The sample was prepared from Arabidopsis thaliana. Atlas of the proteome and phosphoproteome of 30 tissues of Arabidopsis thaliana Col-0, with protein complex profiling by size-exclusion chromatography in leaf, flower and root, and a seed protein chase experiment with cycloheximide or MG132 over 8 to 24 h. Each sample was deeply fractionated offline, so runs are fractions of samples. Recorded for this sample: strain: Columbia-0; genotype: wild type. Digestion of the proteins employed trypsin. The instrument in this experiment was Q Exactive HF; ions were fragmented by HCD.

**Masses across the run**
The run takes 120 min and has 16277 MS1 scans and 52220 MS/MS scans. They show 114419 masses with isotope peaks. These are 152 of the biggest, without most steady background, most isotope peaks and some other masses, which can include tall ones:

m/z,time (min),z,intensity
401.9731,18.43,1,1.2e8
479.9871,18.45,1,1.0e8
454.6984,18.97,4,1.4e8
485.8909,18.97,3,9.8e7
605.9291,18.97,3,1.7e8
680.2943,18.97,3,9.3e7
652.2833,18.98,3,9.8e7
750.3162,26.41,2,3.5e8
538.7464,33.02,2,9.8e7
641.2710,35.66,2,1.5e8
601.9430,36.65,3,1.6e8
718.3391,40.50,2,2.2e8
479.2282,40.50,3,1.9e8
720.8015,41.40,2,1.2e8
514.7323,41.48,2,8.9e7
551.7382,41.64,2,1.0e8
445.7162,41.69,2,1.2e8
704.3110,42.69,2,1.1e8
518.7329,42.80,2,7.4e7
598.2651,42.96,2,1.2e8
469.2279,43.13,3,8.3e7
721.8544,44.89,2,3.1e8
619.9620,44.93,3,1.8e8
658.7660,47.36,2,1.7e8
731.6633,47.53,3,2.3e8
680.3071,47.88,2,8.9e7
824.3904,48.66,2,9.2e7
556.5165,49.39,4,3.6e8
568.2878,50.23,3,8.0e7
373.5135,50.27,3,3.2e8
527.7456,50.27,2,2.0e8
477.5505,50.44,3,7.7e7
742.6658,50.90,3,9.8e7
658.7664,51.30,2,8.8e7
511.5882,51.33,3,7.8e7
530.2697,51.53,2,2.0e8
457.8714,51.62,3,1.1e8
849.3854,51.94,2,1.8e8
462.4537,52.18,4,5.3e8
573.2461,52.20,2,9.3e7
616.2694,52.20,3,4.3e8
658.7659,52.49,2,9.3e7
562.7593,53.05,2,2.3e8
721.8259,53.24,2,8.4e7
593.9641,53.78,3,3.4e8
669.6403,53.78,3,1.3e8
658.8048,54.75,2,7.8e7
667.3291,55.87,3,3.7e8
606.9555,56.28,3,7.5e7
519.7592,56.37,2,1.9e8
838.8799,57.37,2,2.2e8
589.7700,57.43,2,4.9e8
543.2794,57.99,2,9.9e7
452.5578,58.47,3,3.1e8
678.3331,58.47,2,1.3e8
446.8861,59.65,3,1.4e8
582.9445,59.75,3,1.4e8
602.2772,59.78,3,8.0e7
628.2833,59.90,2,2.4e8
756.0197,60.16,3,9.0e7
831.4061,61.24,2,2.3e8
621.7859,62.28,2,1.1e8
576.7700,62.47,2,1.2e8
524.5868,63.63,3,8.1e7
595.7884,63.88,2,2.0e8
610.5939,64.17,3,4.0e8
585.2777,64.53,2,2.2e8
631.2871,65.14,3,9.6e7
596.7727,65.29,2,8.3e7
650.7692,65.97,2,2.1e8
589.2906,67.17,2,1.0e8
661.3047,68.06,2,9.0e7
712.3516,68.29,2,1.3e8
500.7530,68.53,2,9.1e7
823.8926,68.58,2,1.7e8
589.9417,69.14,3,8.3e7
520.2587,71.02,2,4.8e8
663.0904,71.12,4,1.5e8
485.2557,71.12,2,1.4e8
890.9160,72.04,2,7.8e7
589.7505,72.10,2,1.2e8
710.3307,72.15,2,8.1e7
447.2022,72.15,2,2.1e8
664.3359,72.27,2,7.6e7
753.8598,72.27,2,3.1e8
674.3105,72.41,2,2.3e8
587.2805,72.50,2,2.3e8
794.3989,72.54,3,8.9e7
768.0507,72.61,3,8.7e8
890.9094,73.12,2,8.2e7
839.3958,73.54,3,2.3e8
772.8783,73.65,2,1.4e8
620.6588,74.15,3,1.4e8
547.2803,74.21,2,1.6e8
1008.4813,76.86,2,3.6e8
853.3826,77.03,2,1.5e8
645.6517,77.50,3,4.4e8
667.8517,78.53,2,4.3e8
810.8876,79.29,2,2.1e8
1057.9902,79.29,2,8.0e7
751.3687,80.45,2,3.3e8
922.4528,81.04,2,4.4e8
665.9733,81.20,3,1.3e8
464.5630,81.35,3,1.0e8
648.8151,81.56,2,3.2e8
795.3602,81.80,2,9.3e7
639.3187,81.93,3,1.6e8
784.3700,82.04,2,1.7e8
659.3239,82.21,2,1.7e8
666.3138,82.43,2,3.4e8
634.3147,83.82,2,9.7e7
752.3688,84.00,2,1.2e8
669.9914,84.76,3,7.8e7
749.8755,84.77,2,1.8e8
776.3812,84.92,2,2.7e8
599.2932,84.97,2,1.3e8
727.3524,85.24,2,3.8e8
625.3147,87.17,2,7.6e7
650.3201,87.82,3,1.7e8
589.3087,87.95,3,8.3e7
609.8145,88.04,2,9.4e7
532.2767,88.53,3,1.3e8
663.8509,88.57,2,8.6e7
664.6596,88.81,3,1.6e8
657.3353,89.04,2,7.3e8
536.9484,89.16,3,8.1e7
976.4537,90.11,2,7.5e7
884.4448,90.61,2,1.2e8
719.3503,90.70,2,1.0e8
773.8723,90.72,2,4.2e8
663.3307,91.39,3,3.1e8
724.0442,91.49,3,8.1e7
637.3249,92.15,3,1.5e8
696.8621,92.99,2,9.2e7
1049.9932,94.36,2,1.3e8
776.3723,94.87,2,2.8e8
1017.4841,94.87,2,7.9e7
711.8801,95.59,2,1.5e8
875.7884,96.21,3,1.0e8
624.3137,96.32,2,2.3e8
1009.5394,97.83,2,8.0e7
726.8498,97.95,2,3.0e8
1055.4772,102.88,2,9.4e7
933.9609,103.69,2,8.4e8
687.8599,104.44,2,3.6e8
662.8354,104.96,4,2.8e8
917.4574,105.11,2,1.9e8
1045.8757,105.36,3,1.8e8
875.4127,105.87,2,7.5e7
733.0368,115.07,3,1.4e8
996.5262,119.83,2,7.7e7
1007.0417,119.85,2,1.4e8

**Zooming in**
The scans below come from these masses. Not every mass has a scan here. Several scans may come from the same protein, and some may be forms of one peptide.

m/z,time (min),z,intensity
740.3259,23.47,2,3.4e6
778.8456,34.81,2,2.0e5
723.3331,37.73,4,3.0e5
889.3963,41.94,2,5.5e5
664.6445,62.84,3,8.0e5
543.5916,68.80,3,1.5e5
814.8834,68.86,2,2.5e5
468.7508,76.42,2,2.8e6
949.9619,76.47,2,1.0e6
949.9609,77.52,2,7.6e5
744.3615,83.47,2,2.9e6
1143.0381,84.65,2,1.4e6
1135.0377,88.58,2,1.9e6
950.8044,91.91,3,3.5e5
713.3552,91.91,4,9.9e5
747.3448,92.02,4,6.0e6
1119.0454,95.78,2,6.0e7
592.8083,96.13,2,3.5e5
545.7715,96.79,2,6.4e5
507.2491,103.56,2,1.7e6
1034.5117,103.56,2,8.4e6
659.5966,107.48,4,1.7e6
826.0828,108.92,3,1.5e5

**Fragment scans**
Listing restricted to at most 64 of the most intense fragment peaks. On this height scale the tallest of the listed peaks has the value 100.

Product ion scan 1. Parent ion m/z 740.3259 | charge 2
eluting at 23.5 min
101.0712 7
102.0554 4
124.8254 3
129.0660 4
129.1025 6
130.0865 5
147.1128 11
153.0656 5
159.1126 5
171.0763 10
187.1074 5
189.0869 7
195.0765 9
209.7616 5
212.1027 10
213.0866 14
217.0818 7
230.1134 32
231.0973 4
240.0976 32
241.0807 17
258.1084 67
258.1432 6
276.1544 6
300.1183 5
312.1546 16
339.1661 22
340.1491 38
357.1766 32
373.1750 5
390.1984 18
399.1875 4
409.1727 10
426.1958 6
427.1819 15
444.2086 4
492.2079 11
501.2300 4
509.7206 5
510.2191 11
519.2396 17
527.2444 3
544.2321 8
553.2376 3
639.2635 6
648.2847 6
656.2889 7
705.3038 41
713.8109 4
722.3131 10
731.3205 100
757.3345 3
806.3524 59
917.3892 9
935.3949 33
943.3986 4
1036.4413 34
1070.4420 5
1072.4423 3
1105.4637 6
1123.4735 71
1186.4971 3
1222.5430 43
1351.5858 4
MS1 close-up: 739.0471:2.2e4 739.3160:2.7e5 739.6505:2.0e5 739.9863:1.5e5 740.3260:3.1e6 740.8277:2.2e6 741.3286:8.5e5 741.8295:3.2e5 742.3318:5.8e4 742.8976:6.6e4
Best hit: QEVSTETGEENEK [0.99]
Peak identities: 101.0712 a1 | 102.0554 imm(E) | 129.1025 y1-H2O | 130.0865 y1-NH3 | 147.1128 y1 | 159.1126 VS-CO internal | 171.0763 ST-H2O internal | 187.1074 VS internal | 189.0869 ST internal | 213.0866 TE-H2O internal | 230.1134 a2 | 231.0973 TE internal | 240.0976 b2-H2O | 241.0807 b2-NH3 | 258.1084 b2 | 258.1432 y2-H2O | 276.1544 y2 | 339.1661 b3-H2O | 340.1491 b3-NH3 | 357.1766 b3 | 373.1750 y3-NH3 | 390.1984 y3 | 426.1958 b4-H2O | 427.1819 b4-NH3 | 444.2086 b4 | 501.2300 y4-H2O | 509.7206 y9-H2O++ | 519.2396 y4 | 527.2444 b5-H2O | 553.2376 y10-H2O++ | 648.2847 y5 | 656.2889 b6-H2O | 705.3038 y6 | 731.3205 parent-H2O++ | 757.3345 b7-H2O | 806.3524 y7 | 917.3892 y8-H2O | 935.3949 y8 | 943.3986 b9-H2O | 1036.4413 y9 | 1072.4423 b10-H2O | 1105.4637 y10-H2O | 1123.4735 y10 | 1222.5430 y11 | 1351.5858 y12

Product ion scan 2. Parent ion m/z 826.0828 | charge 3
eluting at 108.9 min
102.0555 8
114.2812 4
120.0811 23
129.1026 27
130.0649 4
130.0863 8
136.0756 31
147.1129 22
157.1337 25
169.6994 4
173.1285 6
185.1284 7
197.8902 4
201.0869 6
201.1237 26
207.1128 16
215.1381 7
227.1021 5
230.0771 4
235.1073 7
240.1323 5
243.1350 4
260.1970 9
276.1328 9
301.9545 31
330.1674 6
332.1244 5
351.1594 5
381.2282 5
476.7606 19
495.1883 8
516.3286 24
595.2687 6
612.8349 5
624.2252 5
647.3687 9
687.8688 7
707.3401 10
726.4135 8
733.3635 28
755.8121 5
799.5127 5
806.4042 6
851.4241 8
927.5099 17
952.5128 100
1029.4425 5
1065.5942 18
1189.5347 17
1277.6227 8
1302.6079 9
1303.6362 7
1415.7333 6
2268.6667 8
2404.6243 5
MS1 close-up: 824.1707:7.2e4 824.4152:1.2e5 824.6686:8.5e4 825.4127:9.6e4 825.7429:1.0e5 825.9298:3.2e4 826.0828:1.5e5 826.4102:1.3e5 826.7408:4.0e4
Best hit: no confident match

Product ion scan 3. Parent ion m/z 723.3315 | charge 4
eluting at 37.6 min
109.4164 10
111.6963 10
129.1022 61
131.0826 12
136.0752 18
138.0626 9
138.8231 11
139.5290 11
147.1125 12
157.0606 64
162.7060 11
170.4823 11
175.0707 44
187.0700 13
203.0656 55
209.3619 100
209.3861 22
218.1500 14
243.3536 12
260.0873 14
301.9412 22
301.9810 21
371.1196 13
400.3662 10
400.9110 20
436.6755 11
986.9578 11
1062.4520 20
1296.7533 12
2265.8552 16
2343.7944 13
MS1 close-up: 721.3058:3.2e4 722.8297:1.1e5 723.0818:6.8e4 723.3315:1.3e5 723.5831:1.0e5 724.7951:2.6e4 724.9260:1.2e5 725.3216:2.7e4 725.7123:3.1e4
Best hit: SDGEEQEAAKEPNAELKTDGENQEAAK picked at isotope +2 [0.45] or SDGEEQEAAKEPN[+0.9840]AELKTDGENQEAAK picked at isotope +1 [0.10] or other [0.45]
Deamidation and a 13C precursor both add about 1 Da.
Peak identities (best match): 129.1022 y1-H2O | 147.1125 y1 | 175.0707 a2 | 203.0656 b2 | 218.1500 y2 | 260.0873 b3 | 371.1196 b4-H2O

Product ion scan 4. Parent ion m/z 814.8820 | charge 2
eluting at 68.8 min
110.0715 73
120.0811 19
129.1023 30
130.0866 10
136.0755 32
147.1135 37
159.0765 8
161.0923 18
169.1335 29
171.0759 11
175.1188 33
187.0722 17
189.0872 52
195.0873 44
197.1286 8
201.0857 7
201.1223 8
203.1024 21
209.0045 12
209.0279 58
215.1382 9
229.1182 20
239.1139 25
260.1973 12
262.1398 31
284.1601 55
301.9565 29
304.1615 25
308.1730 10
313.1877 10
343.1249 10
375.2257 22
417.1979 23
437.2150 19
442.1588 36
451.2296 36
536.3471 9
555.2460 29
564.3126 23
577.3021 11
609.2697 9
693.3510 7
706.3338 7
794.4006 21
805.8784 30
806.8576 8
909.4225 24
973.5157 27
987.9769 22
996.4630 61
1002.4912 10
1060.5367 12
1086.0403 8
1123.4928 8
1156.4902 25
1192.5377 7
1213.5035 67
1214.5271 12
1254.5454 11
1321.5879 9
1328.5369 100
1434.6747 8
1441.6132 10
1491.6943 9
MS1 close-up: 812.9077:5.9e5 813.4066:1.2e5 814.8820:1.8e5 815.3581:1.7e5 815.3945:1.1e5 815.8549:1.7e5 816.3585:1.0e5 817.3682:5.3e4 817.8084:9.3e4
Best hit: HGLEGDSQVEAMLDK [0.99]
Peak identities: 110.0715 imm(H) | 129.1023 y1-H2O | 130.0866 y1-NH3 | 147.1135 y1 | 195.0873 b2 | 262.1398 y2 | 308.1730 b3 | 375.2257 y3 | 437.2150 b4 | 577.3021 y5 | 609.2697 b6 | 706.3338 y6 | 805.8784 parent-H2O++ | 1002.4912 y9-H2O | 1123.4928 b11 | 1192.5377 y11 | 1254.5454 b12 | 1321.5879 y12 | 1434.6747 y13 | 1491.6943 y14
Apparently also in the isolation window: STIDGC[+57.0215]SDTELFER [z=2] - 175.1188 y1 | 189.0872 b2 | 304.1615 y2 | 417.1979 b4 | 451.2296 y3 | 564.3126 y4 | 794.4006 y6 | 996.4630 y8 | 1156.4902 y9 | 1328.5369 y11

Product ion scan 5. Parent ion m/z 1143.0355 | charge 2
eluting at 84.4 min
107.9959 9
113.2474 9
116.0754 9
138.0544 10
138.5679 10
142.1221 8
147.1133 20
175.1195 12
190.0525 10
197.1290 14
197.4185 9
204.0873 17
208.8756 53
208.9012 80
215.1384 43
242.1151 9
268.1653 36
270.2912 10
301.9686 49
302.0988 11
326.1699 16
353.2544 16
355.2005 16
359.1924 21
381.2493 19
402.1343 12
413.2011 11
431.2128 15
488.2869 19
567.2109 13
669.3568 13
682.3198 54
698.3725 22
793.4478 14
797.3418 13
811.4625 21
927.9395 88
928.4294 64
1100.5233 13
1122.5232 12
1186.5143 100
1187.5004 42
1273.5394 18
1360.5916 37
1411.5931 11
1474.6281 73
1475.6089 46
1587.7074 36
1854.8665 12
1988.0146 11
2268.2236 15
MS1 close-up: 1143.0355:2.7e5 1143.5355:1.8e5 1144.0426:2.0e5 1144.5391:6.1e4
Best hit: LTESPGLINSSPYEDGW[+31.9898]M[+15.9949]IK [0.85] or other [0.15]
Peak identities: 147.1133 y1 | 197.1290 b2-H2O | 215.1384 b2 | 242.1151 SPG internal | 268.1653 PGL internal | 302.0988 EDG internal | 326.1699 b3-H2O | 355.2005 SPGL internal | 381.2493 PGLI internal | 413.2011 b4-H2O | 431.2128 b4 | 682.3198 y5 | 698.3725 b7 | 793.4478 b8-H2O | 797.3418 y6 | 811.4625 b8 | 927.9395 y16++ | 1186.5143 y9 | 1273.5394 y10 | 1360.5916 y11 | 1474.6281 y12 | 1587.7074 y13 | 1854.8665 y16

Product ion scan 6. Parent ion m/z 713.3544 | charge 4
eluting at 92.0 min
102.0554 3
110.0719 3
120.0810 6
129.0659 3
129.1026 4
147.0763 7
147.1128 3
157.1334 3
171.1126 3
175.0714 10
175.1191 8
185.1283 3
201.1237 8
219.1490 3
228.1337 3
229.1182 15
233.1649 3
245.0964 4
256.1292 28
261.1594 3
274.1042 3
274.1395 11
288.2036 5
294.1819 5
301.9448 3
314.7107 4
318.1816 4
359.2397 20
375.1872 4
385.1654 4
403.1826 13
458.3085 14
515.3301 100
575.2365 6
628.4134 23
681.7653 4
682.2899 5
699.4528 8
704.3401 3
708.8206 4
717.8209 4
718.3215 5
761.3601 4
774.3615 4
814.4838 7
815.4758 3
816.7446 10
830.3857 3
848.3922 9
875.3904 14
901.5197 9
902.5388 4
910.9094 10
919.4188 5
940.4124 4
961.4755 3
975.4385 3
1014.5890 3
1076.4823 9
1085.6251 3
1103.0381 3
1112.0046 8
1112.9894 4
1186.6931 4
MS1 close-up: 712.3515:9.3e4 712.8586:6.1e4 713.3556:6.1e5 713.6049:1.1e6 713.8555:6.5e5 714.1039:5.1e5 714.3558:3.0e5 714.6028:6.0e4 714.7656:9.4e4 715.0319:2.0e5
Best hit: SSVEPM[+15.9949]GEESDHIHITALSDALGVAIR [0.99]
Peak identities: 102.0554 imm(E) | 110.0719 imm(H) | 147.0763 a2 | 157.1334 AL-CO internal | 171.1126 LG internal | 175.0714 b2 | 175.1191 y1 | 185.1283 AL internal | 201.1237 LS internal | 228.1337 GVA internal | 229.1182 VE internal | 245.0964 PM[+15.9949] internal | 256.1292 b3-H2O | 274.1042 SDA internal | 274.1395 b3 | 288.2036 y2 | 314.7107 y6++ | 359.2397 y3 | 375.1872 a4 | 403.1826 b4 | 458.3085 y4 | 515.3301 y5 | 628.4134 y6 | 699.4528 y7 | 814.4838 y8 | 816.7446 y23+++ | 901.5197 y9 | 975.4385 b18++ | 1014.5890 y10 | 1076.4823 b20++ | 1085.6251 y11 | 1112.0046 b21++

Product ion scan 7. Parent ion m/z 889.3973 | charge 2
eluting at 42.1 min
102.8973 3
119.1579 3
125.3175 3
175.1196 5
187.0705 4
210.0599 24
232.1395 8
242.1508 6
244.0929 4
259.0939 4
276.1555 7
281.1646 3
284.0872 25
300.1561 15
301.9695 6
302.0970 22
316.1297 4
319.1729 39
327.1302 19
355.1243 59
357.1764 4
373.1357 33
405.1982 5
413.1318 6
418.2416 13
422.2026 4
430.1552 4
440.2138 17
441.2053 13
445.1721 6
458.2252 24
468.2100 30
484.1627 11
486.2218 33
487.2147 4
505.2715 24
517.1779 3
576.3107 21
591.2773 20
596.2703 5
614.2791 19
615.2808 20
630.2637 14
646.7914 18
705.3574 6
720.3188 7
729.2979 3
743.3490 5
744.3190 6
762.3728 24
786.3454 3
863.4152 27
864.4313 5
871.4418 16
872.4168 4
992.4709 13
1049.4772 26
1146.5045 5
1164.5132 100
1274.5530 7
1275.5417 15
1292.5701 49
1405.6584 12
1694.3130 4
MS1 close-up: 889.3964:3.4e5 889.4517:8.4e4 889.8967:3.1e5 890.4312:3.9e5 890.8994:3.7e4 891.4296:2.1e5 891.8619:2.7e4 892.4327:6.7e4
Best hit: EGDALQN[+0.9840]GETGEASVSGR [0.99]
Peak identities: 175.1196 y1 | 187.0705 b2 | 232.1395 y2 | 242.1508 LQ internal | 244.0929 QN[+0.9840] internal | 284.0872 b3-H2O | 300.1561 DAL internal | 302.0970 b3 | 319.1729 y3 | 355.1243 b4-H2O | 357.1764 LQN[+0.9840] internal | 373.1357 b4 | 418.2416 y4 | 430.1552 QN[+0.9840]GE internal | 458.2252 a5 | 468.2100 b5-H2O | 486.2218 b5 | 505.2715 y5 | 576.3107 y6 | 596.2703 b6-H2O | 614.2791 b6 | 646.7914 y13++ | 705.3574 y7 | 729.2979 b7 | 762.3728 y8 | 863.4152 y9 | 992.4709 y10 | 1049.4772 y11 | 1146.5045 y12-H2O | 1164.5132 y12 | 1274.5530 y13-H2O | 1275.5417 y13-NH3 | 1292.5701 y13 | 1405.6584 y14

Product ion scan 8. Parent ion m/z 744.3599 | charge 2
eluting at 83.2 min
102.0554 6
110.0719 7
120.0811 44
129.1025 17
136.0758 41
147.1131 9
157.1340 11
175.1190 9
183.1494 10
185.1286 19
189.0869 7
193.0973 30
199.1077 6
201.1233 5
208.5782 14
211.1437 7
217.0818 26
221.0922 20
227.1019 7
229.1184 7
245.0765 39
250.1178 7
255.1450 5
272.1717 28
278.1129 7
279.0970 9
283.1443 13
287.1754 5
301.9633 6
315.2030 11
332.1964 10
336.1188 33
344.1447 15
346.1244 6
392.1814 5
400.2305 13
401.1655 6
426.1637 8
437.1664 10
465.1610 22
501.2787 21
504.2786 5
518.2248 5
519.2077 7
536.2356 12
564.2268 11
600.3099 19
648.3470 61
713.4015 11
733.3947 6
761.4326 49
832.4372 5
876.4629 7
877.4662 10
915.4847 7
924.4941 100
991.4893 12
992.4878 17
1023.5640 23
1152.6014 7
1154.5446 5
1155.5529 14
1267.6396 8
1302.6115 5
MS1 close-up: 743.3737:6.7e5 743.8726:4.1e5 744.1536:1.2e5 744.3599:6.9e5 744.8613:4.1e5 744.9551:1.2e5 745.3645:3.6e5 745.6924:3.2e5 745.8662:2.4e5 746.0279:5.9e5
Best hit: GYDEVYIFTQPR [0.99]
Peak identities: 102.0554 imm(E) | 120.0811 imm(F) | 136.0758 imm(Y) | 175.1190 y1 | 193.0973 a2 | 201.1233 EV-CO internal | 217.0818 DE-CO internal | 221.0922 b2 | 229.1184 EV internal | 245.0765 DE internal | 255.1450 y2-NH3 | 272.1717 y2 | 279.0970 YD internal | 336.1188 b3 | 344.1447 DEV internal | 392.1814 EVY internal | 400.2305 y3 | 437.1664 a4 | 465.1610 b4 | 501.2787 y4 | 536.2356 a5 | 564.2268 b5 | 648.3470 y5 | 761.4326 y6 | 924.4941 y7 | 1023.5640 y8 | 1152.6014 y9 | 1267.6396 y10

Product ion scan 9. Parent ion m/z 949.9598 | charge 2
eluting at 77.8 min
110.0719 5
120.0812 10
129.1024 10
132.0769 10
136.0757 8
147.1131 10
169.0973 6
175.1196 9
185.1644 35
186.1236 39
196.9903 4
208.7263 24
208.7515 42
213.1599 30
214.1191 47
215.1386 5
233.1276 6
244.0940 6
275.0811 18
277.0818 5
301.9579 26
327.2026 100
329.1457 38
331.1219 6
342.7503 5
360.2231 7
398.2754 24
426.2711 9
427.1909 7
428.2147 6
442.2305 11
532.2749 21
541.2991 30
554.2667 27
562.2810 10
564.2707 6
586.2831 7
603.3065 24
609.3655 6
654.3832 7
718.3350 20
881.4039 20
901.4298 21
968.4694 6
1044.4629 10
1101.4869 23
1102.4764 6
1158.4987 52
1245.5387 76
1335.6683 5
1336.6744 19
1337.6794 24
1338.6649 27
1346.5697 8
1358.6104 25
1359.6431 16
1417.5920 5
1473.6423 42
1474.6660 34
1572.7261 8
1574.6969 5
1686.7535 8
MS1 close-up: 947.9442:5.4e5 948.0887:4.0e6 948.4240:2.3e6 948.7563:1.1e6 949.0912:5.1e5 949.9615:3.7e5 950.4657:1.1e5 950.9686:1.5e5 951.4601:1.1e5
Best hit: LVNVDLSGGYYDAGDNVK [0.99]
Peak identities: 129.1024 y1-H2O | 136.0757 imm(Y) | 147.1131 y1 | 185.1644 a2 | 186.1236 VN-CO internal | 213.1599 b2 | 214.1191 VN internal | 244.0940 DAG internal | 327.2026 b3 | 329.1457 NVD internal | 360.2231 y3 | 398.2754 a4 | 426.2711 b4 | 428.2147 VNVD internal | 442.2305 NVDL internal | 532.2749 y5 | 541.2991 b5 | 586.2831 y6-NH3 | 603.3065 y6 | 654.3832 b6 | 718.3350 y7 | 881.4039 y8 | 1044.4629 y9 | 1101.4869 y10 | 1158.4987 y11 | 1245.5387 y12 | 1358.6104 y13 | 1473.6423 y14 | 1572.7261 y15 | 1686.7535 y16

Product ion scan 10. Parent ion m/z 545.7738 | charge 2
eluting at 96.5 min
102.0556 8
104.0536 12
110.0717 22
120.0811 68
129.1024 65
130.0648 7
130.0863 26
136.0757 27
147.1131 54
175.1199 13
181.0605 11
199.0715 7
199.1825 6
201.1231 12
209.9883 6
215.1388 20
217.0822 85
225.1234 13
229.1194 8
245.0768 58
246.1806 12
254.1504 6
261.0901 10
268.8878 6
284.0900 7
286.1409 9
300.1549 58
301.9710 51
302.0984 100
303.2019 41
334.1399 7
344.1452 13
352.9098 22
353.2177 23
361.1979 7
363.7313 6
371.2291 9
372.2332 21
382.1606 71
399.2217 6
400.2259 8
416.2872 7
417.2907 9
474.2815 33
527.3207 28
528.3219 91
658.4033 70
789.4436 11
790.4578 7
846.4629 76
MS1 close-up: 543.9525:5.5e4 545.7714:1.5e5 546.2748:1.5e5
Best hit: DEGMLALWR [0.99]
Peak identities: 102.0556 imm(E) | 104.0536 imm(M) | 175.1199 y1 | 217.0822 a2 | 245.0768 b2 | 284.0900 b3-H2O | 302.0984 b3 | 361.1979 y2 | 474.2815 y3 | 658.4033 y5 | 789.4436 y6 | 846.4629 y7

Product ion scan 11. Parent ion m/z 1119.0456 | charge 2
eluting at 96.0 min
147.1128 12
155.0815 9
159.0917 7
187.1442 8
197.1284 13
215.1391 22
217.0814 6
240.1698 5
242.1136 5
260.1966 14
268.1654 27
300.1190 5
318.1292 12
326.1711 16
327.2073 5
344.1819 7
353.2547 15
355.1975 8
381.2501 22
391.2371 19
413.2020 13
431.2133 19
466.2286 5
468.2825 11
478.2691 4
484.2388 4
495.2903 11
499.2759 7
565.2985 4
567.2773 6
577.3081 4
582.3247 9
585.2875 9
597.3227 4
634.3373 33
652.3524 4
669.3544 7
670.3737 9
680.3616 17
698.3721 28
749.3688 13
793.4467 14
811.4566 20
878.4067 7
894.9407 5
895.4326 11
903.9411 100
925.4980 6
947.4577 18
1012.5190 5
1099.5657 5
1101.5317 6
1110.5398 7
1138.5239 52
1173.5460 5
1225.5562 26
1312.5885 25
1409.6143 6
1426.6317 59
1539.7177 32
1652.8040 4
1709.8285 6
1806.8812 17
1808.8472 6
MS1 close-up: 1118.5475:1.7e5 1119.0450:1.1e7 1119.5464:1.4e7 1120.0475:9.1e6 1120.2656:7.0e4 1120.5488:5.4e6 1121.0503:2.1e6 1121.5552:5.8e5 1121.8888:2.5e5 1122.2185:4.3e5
Against scan 5, this peptide measures about 47.98 Da lighter. The peaks in common include that scan's b2, b4, b7, b8 and y1. Moved by the same mass: that scan's y5 to 634.3373, y6 to 749.3688, y9 to 1138.5239, y10 to 1225.5562, y11 to 1312.5885.
Best hit: LTESPGLINSSPYEDGWMIK [0.99]
Peak identities: 147.1128 y1 | 155.0815 PG internal | 159.0917 imm(W) | 187.1442 a2 | 197.1284 b2-H2O | 215.1391 b2 | 217.0814 ES internal | 242.1136 SPG internal | 260.1966 y2 | 268.1654 PGL internal | 318.1292 WM internal | 326.1711 b3-H2O | 344.1819 b3 | 355.1975 SPGL internal | 381.2501 PGLI internal | 391.2371 y3 | 413.2020 b4-H2O | 431.2133 b4 | 495.2903 PGLIN internal | 567.2773 b6-H2O | 582.3247 PGLINS internal | 585.2875 b6 | 634.3373 y5 | 670.3737 a7 | 680.3616 b7-H2O | 698.3721 b7 | 749.3688 y6 | 793.4467 b8-H2O | 811.4566 b8 | 878.4067 y7 | 894.9407 y16-H2O++ | 895.4326 y16-NH3++ | 903.9411 y16++ | 925.4980 b9 | 947.4577 y17++ | 1099.5657 b11 | 1110.5398 parent-NH3++ | 1138.5239 y9 | 1225.5562 y10 | 1312.5885 y11 | 1409.6143 y12-NH3 | 1426.6317 y12 | 1539.7177 y13 | 1652.8040 y14 | 1709.8285 y15 | 1806.8812 y16

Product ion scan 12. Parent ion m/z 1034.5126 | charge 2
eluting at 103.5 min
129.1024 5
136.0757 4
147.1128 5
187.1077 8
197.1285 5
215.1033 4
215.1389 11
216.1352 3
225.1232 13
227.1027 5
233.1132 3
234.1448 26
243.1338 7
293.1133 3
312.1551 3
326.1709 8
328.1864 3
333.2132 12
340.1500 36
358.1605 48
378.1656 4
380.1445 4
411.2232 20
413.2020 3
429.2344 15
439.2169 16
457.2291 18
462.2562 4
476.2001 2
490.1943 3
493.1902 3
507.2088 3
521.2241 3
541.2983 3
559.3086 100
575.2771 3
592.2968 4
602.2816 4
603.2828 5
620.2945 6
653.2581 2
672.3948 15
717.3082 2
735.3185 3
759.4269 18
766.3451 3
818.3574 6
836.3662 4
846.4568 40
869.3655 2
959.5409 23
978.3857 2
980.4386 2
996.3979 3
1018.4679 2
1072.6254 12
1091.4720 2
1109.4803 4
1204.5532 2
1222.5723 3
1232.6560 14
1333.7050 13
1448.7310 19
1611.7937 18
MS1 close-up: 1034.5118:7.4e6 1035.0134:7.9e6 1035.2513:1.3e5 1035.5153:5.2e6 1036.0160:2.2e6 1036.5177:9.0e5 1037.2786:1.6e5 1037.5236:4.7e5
Best hit: ELDVYDTC[+57.0215]LLSSLPEVSK [0.99]
Peak identities: 129.1024 y1-H2O | 136.0757 imm(Y) | 147.1128 y1 | 187.1077 VS internal | 215.1033 DV internal | 215.1389 a2 | 216.1352 y2-H2O | 225.1232 b2-H2O | 227.1027 PE internal | 234.1448 y2 | 243.1338 b2 | 326.1709 PEV internal | 328.1864 LDV internal | 333.2132 y3 | 340.1500 b3-H2O | 358.1605 b3 | 378.1656 DVY internal | 380.1445 YDT internal | 413.2020 PEVS internal | 429.2344 a4 | 439.2169 b4-H2O | 457.2291 b4 | 462.2562 y4 | 490.1943 DTC[+57.0215]L internal | 493.1902 DVYD internal | 541.2983 y5-H2O | 559.3086 y5 | 592.2968 a5 | 602.2816 b5-H2O | 620.2945 b5 | 672.3948 y6 | 717.3082 b6-H2O | 735.3185 b6 | 759.4269 y7 | 818.3574 b7-H2O | 836.3662 b7 | 846.4568 y8 | 959.5409 y9 | 978.3857 b8-H2O | 996.3979 b8 | 1072.6254 y10 | 1091.4720 b9-H2O | 1109.4803 b9 | 1204.5532 b10-H2O | 1222.5723 b10 | 1232.6560 y11 | 1333.7050 y12 | 1448.7310 y13 | 1611.7937 y14

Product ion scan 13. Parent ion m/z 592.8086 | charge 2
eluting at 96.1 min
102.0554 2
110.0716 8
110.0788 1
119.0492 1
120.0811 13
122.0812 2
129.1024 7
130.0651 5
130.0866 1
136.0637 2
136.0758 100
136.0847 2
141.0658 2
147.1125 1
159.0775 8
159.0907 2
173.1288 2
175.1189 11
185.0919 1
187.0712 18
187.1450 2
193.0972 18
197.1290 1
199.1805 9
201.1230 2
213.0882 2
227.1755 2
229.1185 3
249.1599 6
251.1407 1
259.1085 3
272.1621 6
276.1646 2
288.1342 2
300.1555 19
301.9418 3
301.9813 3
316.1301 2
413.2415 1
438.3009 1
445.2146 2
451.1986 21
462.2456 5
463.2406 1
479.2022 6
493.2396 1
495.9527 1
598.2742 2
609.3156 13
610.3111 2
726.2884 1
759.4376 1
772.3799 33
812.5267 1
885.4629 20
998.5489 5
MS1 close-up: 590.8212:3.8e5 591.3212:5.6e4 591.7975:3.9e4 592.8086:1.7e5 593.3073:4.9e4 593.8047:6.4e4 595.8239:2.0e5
Best hit: GEIIYFWTR [0.99]
Peak identities: 102.0554 imm(E) | 120.0811 imm(F) | 136.0758 imm(Y) | 159.0775 a2 | 159.0907 imm(W) | 175.1189 y1 | 187.0712 b2 | 199.1805 II-CO internal | 227.1755 II internal | 272.1621 a3 | 276.1646 y2 | 288.1342 WT internal | 300.1555 b3 | 413.2415 b4 | 445.2146 y3-NH3 | 462.2456 y3 | 609.3156 y4 | 772.3799 y5 | 885.4629 y6 | 998.5489 y7

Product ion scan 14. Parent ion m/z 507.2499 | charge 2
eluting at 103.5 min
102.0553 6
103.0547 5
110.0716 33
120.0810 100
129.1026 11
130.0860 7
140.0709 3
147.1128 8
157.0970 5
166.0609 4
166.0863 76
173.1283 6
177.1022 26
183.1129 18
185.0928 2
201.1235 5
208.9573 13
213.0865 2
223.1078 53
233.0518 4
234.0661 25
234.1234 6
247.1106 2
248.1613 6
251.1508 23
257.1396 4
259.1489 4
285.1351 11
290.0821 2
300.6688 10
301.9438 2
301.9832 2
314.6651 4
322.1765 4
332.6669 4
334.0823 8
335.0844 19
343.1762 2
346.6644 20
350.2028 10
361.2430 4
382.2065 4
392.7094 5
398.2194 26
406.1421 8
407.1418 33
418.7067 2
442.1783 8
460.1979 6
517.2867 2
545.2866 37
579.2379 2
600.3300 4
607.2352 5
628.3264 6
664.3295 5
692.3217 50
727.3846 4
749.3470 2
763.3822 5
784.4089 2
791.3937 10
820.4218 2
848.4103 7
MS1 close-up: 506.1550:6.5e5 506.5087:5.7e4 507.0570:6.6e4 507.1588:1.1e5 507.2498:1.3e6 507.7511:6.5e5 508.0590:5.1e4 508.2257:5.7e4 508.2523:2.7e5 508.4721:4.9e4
Best hit: LHFFM[+15.9949]VGF [0.99]
Peak identities: 110.0716 imm(H) | 120.0810 imm(F) | 129.1026 VG-CO internal | 157.0970 VG internal | 166.0863 y1 | 223.1078 y2 | 247.1106 M[+15.9949]V internal | 251.1508 b2 | 257.1396 HF-CO internal | 285.1351 HF internal | 322.1765 y3 | 346.6644 b5++ | 398.2194 b3 | 442.1783 FFM[+15.9949] internal | 545.2866 b4 | 579.2379 HFFM[+15.9949] internal | 628.3264 b5-CH4SO | 664.3295 a5 | 692.3217 b5 | 784.4089 b7-CH4SO | 791.3937 b6 | 820.4218 a7 | 848.4103 b7

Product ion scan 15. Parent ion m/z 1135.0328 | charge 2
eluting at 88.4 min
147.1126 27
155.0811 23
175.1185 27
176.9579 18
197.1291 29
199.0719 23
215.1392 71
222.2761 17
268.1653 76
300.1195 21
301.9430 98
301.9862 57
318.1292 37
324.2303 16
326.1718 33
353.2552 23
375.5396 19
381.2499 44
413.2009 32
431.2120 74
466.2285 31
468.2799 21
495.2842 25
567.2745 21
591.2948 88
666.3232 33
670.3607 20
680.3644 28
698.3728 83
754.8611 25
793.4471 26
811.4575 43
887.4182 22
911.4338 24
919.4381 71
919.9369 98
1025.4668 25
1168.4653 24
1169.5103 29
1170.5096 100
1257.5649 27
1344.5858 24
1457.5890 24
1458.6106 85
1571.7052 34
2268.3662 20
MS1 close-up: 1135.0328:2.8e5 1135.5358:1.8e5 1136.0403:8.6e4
Best hit: LTESPGLINSSPYEDGW[+31.9898]MIK [0.30] or LTESPGLINSSPYEDGWM[+31.9898]IK [0.10] or other [0.60]
The peaks do not settle the modification site.
Peak identities (best match): 147.1126 y1 | 155.0811 PG internal | 197.1291 b2-H2O | 215.1392 b2 | 268.1653 PGL internal | 300.1195 TES-H2O internal | 318.1292 TES internal | 326.1718 b3-H2O | 381.2499 PGLI internal | 413.2009 b4-H2O | 431.2120 b4 | 567.2745 b6-H2O | 591.2948 y4-H2O | 666.3232 y5 | 680.3644 b7-H2O | 698.3728 b7 | 793.4471 b8-H2O | 811.4575 b8 | 911.4338 y16-NH3++ | 919.9369 y16++ | 1170.5096 y9 | 1257.5649 y10 | 1344.5858 y11 | 1458.6106 y12 | 1571.7052 y13

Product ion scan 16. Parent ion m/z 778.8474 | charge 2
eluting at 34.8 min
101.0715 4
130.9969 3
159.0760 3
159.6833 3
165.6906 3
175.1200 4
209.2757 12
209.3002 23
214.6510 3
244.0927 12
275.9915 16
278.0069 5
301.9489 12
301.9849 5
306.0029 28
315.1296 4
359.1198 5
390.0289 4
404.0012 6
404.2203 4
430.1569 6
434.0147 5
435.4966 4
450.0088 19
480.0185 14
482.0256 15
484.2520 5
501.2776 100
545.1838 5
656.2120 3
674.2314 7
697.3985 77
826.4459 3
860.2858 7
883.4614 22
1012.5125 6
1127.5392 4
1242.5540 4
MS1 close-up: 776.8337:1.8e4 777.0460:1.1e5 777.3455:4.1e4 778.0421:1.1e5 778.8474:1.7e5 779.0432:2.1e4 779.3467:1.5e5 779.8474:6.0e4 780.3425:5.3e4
Best hit: ADQDDEGEPVPGTAR [0.99]
Peak identities: 101.0715 imm(Q) | 159.0760 a2 | 175.1200 y1 | 244.0927 DQ internal | 315.1296 b3 | 359.1198 DQD internal | 404.2203 y4 | 430.1569 b4 | 484.2520 y5-NH3 | 501.2776 y5 | 545.1838 b5 | 656.2120 b6-H2O | 674.2314 b6 | 697.3985 y7 | 826.4459 y8 | 860.2858 b8 | 883.4614 y9 | 1012.5125 y10 | 1127.5392 y11 | 1242.5540 y12

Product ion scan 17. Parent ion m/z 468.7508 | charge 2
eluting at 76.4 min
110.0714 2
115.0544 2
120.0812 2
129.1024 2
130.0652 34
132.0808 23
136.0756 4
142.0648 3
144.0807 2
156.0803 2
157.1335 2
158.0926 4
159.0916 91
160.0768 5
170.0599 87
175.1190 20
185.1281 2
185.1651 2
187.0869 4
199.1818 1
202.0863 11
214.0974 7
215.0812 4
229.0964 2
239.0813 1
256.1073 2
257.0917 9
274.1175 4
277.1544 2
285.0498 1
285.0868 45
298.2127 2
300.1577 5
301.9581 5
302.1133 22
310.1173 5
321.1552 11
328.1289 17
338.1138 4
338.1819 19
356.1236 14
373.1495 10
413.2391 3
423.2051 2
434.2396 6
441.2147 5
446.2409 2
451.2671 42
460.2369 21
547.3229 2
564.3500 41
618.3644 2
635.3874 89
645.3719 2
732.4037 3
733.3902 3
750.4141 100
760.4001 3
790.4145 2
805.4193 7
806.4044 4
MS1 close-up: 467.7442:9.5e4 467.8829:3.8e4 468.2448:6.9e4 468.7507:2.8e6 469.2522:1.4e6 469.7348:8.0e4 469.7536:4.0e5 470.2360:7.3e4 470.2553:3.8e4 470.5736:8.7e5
Best hit: WDALLYR [0.99]
Peak identities: 136.0756 imm(Y) | 157.1335 AL-CO internal | 158.0926 y1-NH3 | 159.0916 imm(W) | 175.1190 y1 | 185.1281 AL internal | 274.1175 a2 | 277.1544 LY internal | 298.2127 ALL internal | 300.1577 DAL internal | 302.1133 b2 | 321.1552 y2-NH3 | 338.1819 y2 | 373.1495 b3 | 413.2391 DALL internal | 434.2396 y3-NH3 | 451.2671 y3 | 460.2369 parent-NH3++ | 547.3229 y4-NH3 | 564.3500 y4 | 618.3644 y5-NH3 | 635.3874 y5 | 732.4037 y6-H2O | 733.3902 y6-NH3 | 750.4141 y6

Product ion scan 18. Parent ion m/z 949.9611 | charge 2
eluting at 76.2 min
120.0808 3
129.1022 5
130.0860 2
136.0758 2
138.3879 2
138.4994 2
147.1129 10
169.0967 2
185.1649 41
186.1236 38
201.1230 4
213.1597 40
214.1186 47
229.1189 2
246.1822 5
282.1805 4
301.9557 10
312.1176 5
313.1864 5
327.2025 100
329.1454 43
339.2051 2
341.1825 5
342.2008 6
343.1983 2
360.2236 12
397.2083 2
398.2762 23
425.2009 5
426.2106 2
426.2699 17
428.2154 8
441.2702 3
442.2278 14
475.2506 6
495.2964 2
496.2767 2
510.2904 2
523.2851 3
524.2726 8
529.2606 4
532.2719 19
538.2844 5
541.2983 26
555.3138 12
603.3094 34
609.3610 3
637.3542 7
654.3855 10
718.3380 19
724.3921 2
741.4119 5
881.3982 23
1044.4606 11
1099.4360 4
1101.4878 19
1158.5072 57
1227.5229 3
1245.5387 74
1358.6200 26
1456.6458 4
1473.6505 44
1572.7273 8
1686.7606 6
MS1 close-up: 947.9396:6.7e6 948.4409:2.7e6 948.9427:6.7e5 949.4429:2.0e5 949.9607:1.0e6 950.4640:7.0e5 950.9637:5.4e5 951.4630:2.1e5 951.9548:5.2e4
Same precursor as scan 9, but 2 min earlier. Recurring here: that scan's y9, y10, y11, y12, y13, y14, y15 and y16.
Best hit: LVNVDLSGGYYDAGDNVK [0.99]
Peak identities: 129.1022 y1-H2O | 130.0860 y1-NH3 | 136.0758 imm(Y) | 147.1129 y1 | 185.1649 a2 | 186.1236 VN-CO internal | 201.1230 LS internal | 213.1597 b2 | 214.1186 VN internal | 229.1189 DL internal | 246.1822 y2 | 313.1864 VNV internal | 327.2025 b3 | 329.1454 NVD internal | 343.1983 y3-NH3 | 360.2236 y3 | 398.2762 a4 | 426.2699 b4 | 428.2154 VNVD internal | 442.2278 NVDL internal | 475.2506 y4 | 523.2851 b5-H2O | 524.2726 b5-NH3 | 532.2719 y5 | 541.2983 b5 | 603.3094 y6 | 637.3542 b6-NH3 | 654.3855 b6 | 718.3380 y7 | 724.3921 b7-NH3 | 741.4119 b7 | 881.3982 y8 | 1044.4606 y9 | 1101.4878 y10 | 1158.5072 y11 | 1227.5229 y12-H2O | 1245.5387 y12 | 1358.6200 y13 | 1473.6505 y14 | 1572.7273 y15 | 1686.7606 y16

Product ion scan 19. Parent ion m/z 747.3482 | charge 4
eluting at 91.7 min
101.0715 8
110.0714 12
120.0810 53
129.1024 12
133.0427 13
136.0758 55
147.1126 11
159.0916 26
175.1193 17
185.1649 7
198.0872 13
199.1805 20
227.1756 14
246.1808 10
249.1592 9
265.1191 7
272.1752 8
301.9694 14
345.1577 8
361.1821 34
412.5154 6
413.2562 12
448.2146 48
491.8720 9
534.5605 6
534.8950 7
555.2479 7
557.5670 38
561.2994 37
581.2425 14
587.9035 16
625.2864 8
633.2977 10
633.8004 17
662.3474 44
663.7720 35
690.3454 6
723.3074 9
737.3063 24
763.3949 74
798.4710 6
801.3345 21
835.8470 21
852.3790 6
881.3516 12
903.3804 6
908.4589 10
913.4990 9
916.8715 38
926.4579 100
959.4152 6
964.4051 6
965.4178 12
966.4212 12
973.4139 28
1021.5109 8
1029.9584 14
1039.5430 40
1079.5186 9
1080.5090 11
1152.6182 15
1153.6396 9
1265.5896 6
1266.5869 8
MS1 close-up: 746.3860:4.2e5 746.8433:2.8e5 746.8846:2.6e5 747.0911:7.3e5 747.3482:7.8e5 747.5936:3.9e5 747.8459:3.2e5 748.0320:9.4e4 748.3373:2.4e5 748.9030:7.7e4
Best hit: HDDKLQDGAEC[+57.0215]GFQC[+57.0215]ALLYTTISGER picked at isotope +2 [0.99]
Peak identities: 101.0715 imm(Q) | 110.0714 imm(H) | 120.0810 imm(F) | 133.0427 imm(C(cam)) | 136.0758 imm(Y) | 175.1193 y1 | 199.1805 LL-CO internal | 227.1756 LL internal | 265.1191 YT internal | 345.1577 C[+57.0215]AL internal | 361.1821 y3 | 448.2146 y4 | 491.8720 b13+++ | 534.5605 b14+++ | 534.8950 b14+++ M+1 | 555.2479 b10++ | 561.2994 y5 | 587.9035 b15+++ | 662.3474 y6 | 663.7720 b12++ | 737.3063 b13++ | 763.3949 y7 | 801.3345 b14++ | 852.3790 b7 | 881.3516 b15++ | 916.8715 b16++ | 926.4579 y8 | 964.4051 b17-H2O++ | 973.4139 b17++ | 1029.9584 b18++ | 1039.5430 y9 | 1152.6182 y10

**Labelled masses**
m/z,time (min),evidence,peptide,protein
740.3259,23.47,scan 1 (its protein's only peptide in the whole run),QEVSTETGEENEK,NUP50A (rests on one peptide)
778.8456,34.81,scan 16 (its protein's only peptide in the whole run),ADQDDEGEPVPGTAR,DCL1 (rests on one peptide)
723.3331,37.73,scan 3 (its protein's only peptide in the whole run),SDGEEQEAAKEPNAELKTDGENQEAAK picked at isotope +2 (only a guess),"PDS5E, if the peptide is right (rests on one peptide)"
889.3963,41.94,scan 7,EGDALQN[+0.9840]GETGEASVSGR,UBP8
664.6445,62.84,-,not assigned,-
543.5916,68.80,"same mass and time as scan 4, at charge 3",HGLEGDSQVEAMLDK,OFUT14
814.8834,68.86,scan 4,HGLEGDSQVEAMLDK,OFUT14
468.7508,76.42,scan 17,WDALLYR,OFUT14 (or a close relative)
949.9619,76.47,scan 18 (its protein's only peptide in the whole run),LVNVDLSGGYYDAGDNVK,At3g43860 (rests on one peptide)
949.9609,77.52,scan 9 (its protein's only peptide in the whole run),LVNVDLSGGYYDAGDNVK,At3g43860 (rests on one peptide)
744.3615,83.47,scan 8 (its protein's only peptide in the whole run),GYDEVYIFTQPR,folate gamma-glutamyl hydrolase (A0A7G2E3Y8) (rests on one peptide)
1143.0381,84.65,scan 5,LTESPGLINSSPYEDGW[+31.9898]M[+15.9949]IK,GDH3 (or a close relative)
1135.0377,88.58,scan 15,LTESPGLINSSPYEDGW[+31.9898]MIK (only a guess),"GDH3 (or a close relative), if the peptide is right"
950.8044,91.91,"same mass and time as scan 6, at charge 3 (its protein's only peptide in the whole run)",SSVEPM[+15.9949]GEESDHIHITALSDALGVAIR,OTU1 (rests on one peptide)
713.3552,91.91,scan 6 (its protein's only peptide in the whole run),SSVEPM[+15.9949]GEESDHIHITALSDALGVAIR,OTU1 (rests on one peptide)
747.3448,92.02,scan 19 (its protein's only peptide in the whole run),HDDKLQDGAEC[+57.0215]GFQC[+57.0215]ALLYTTISGER picked at isotope +2,SEC24B (rests on one peptide)
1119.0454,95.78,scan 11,LTESPGLINSSPYEDGWMIK,GDH3 (or a close relative)
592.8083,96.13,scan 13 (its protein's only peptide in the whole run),GEIIYFWTR,Uncharacterized protein T32M21_80 (Q9LZ77) (rests on one peptide)
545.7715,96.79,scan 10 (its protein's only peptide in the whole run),DEGMLALWR,AAC3 (rests on one peptide)
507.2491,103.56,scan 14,LHFFM[+15.9949]VGF,TUBB3 (or a close relative)
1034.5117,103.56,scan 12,ELDVYDTC[+57.0215]LLSSLPEVSK,UBP8
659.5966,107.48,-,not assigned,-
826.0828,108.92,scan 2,not assigned,-

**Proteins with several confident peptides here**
- Scans 4 and 17: 2 peptides of O-fucosyltransferase 14 (OFUT14, Q501D6). These scans cover residues 491-512 of its 563 residues. 1 of the peptides could also come from a close relative.
- Scans 7 and 12: 2 peptides of Ubiquitin carboxyl-terminal hydrolase 8 (UBP8, Q9C585). These scans cover residues 83-100 and 695-712 of its 871 residues.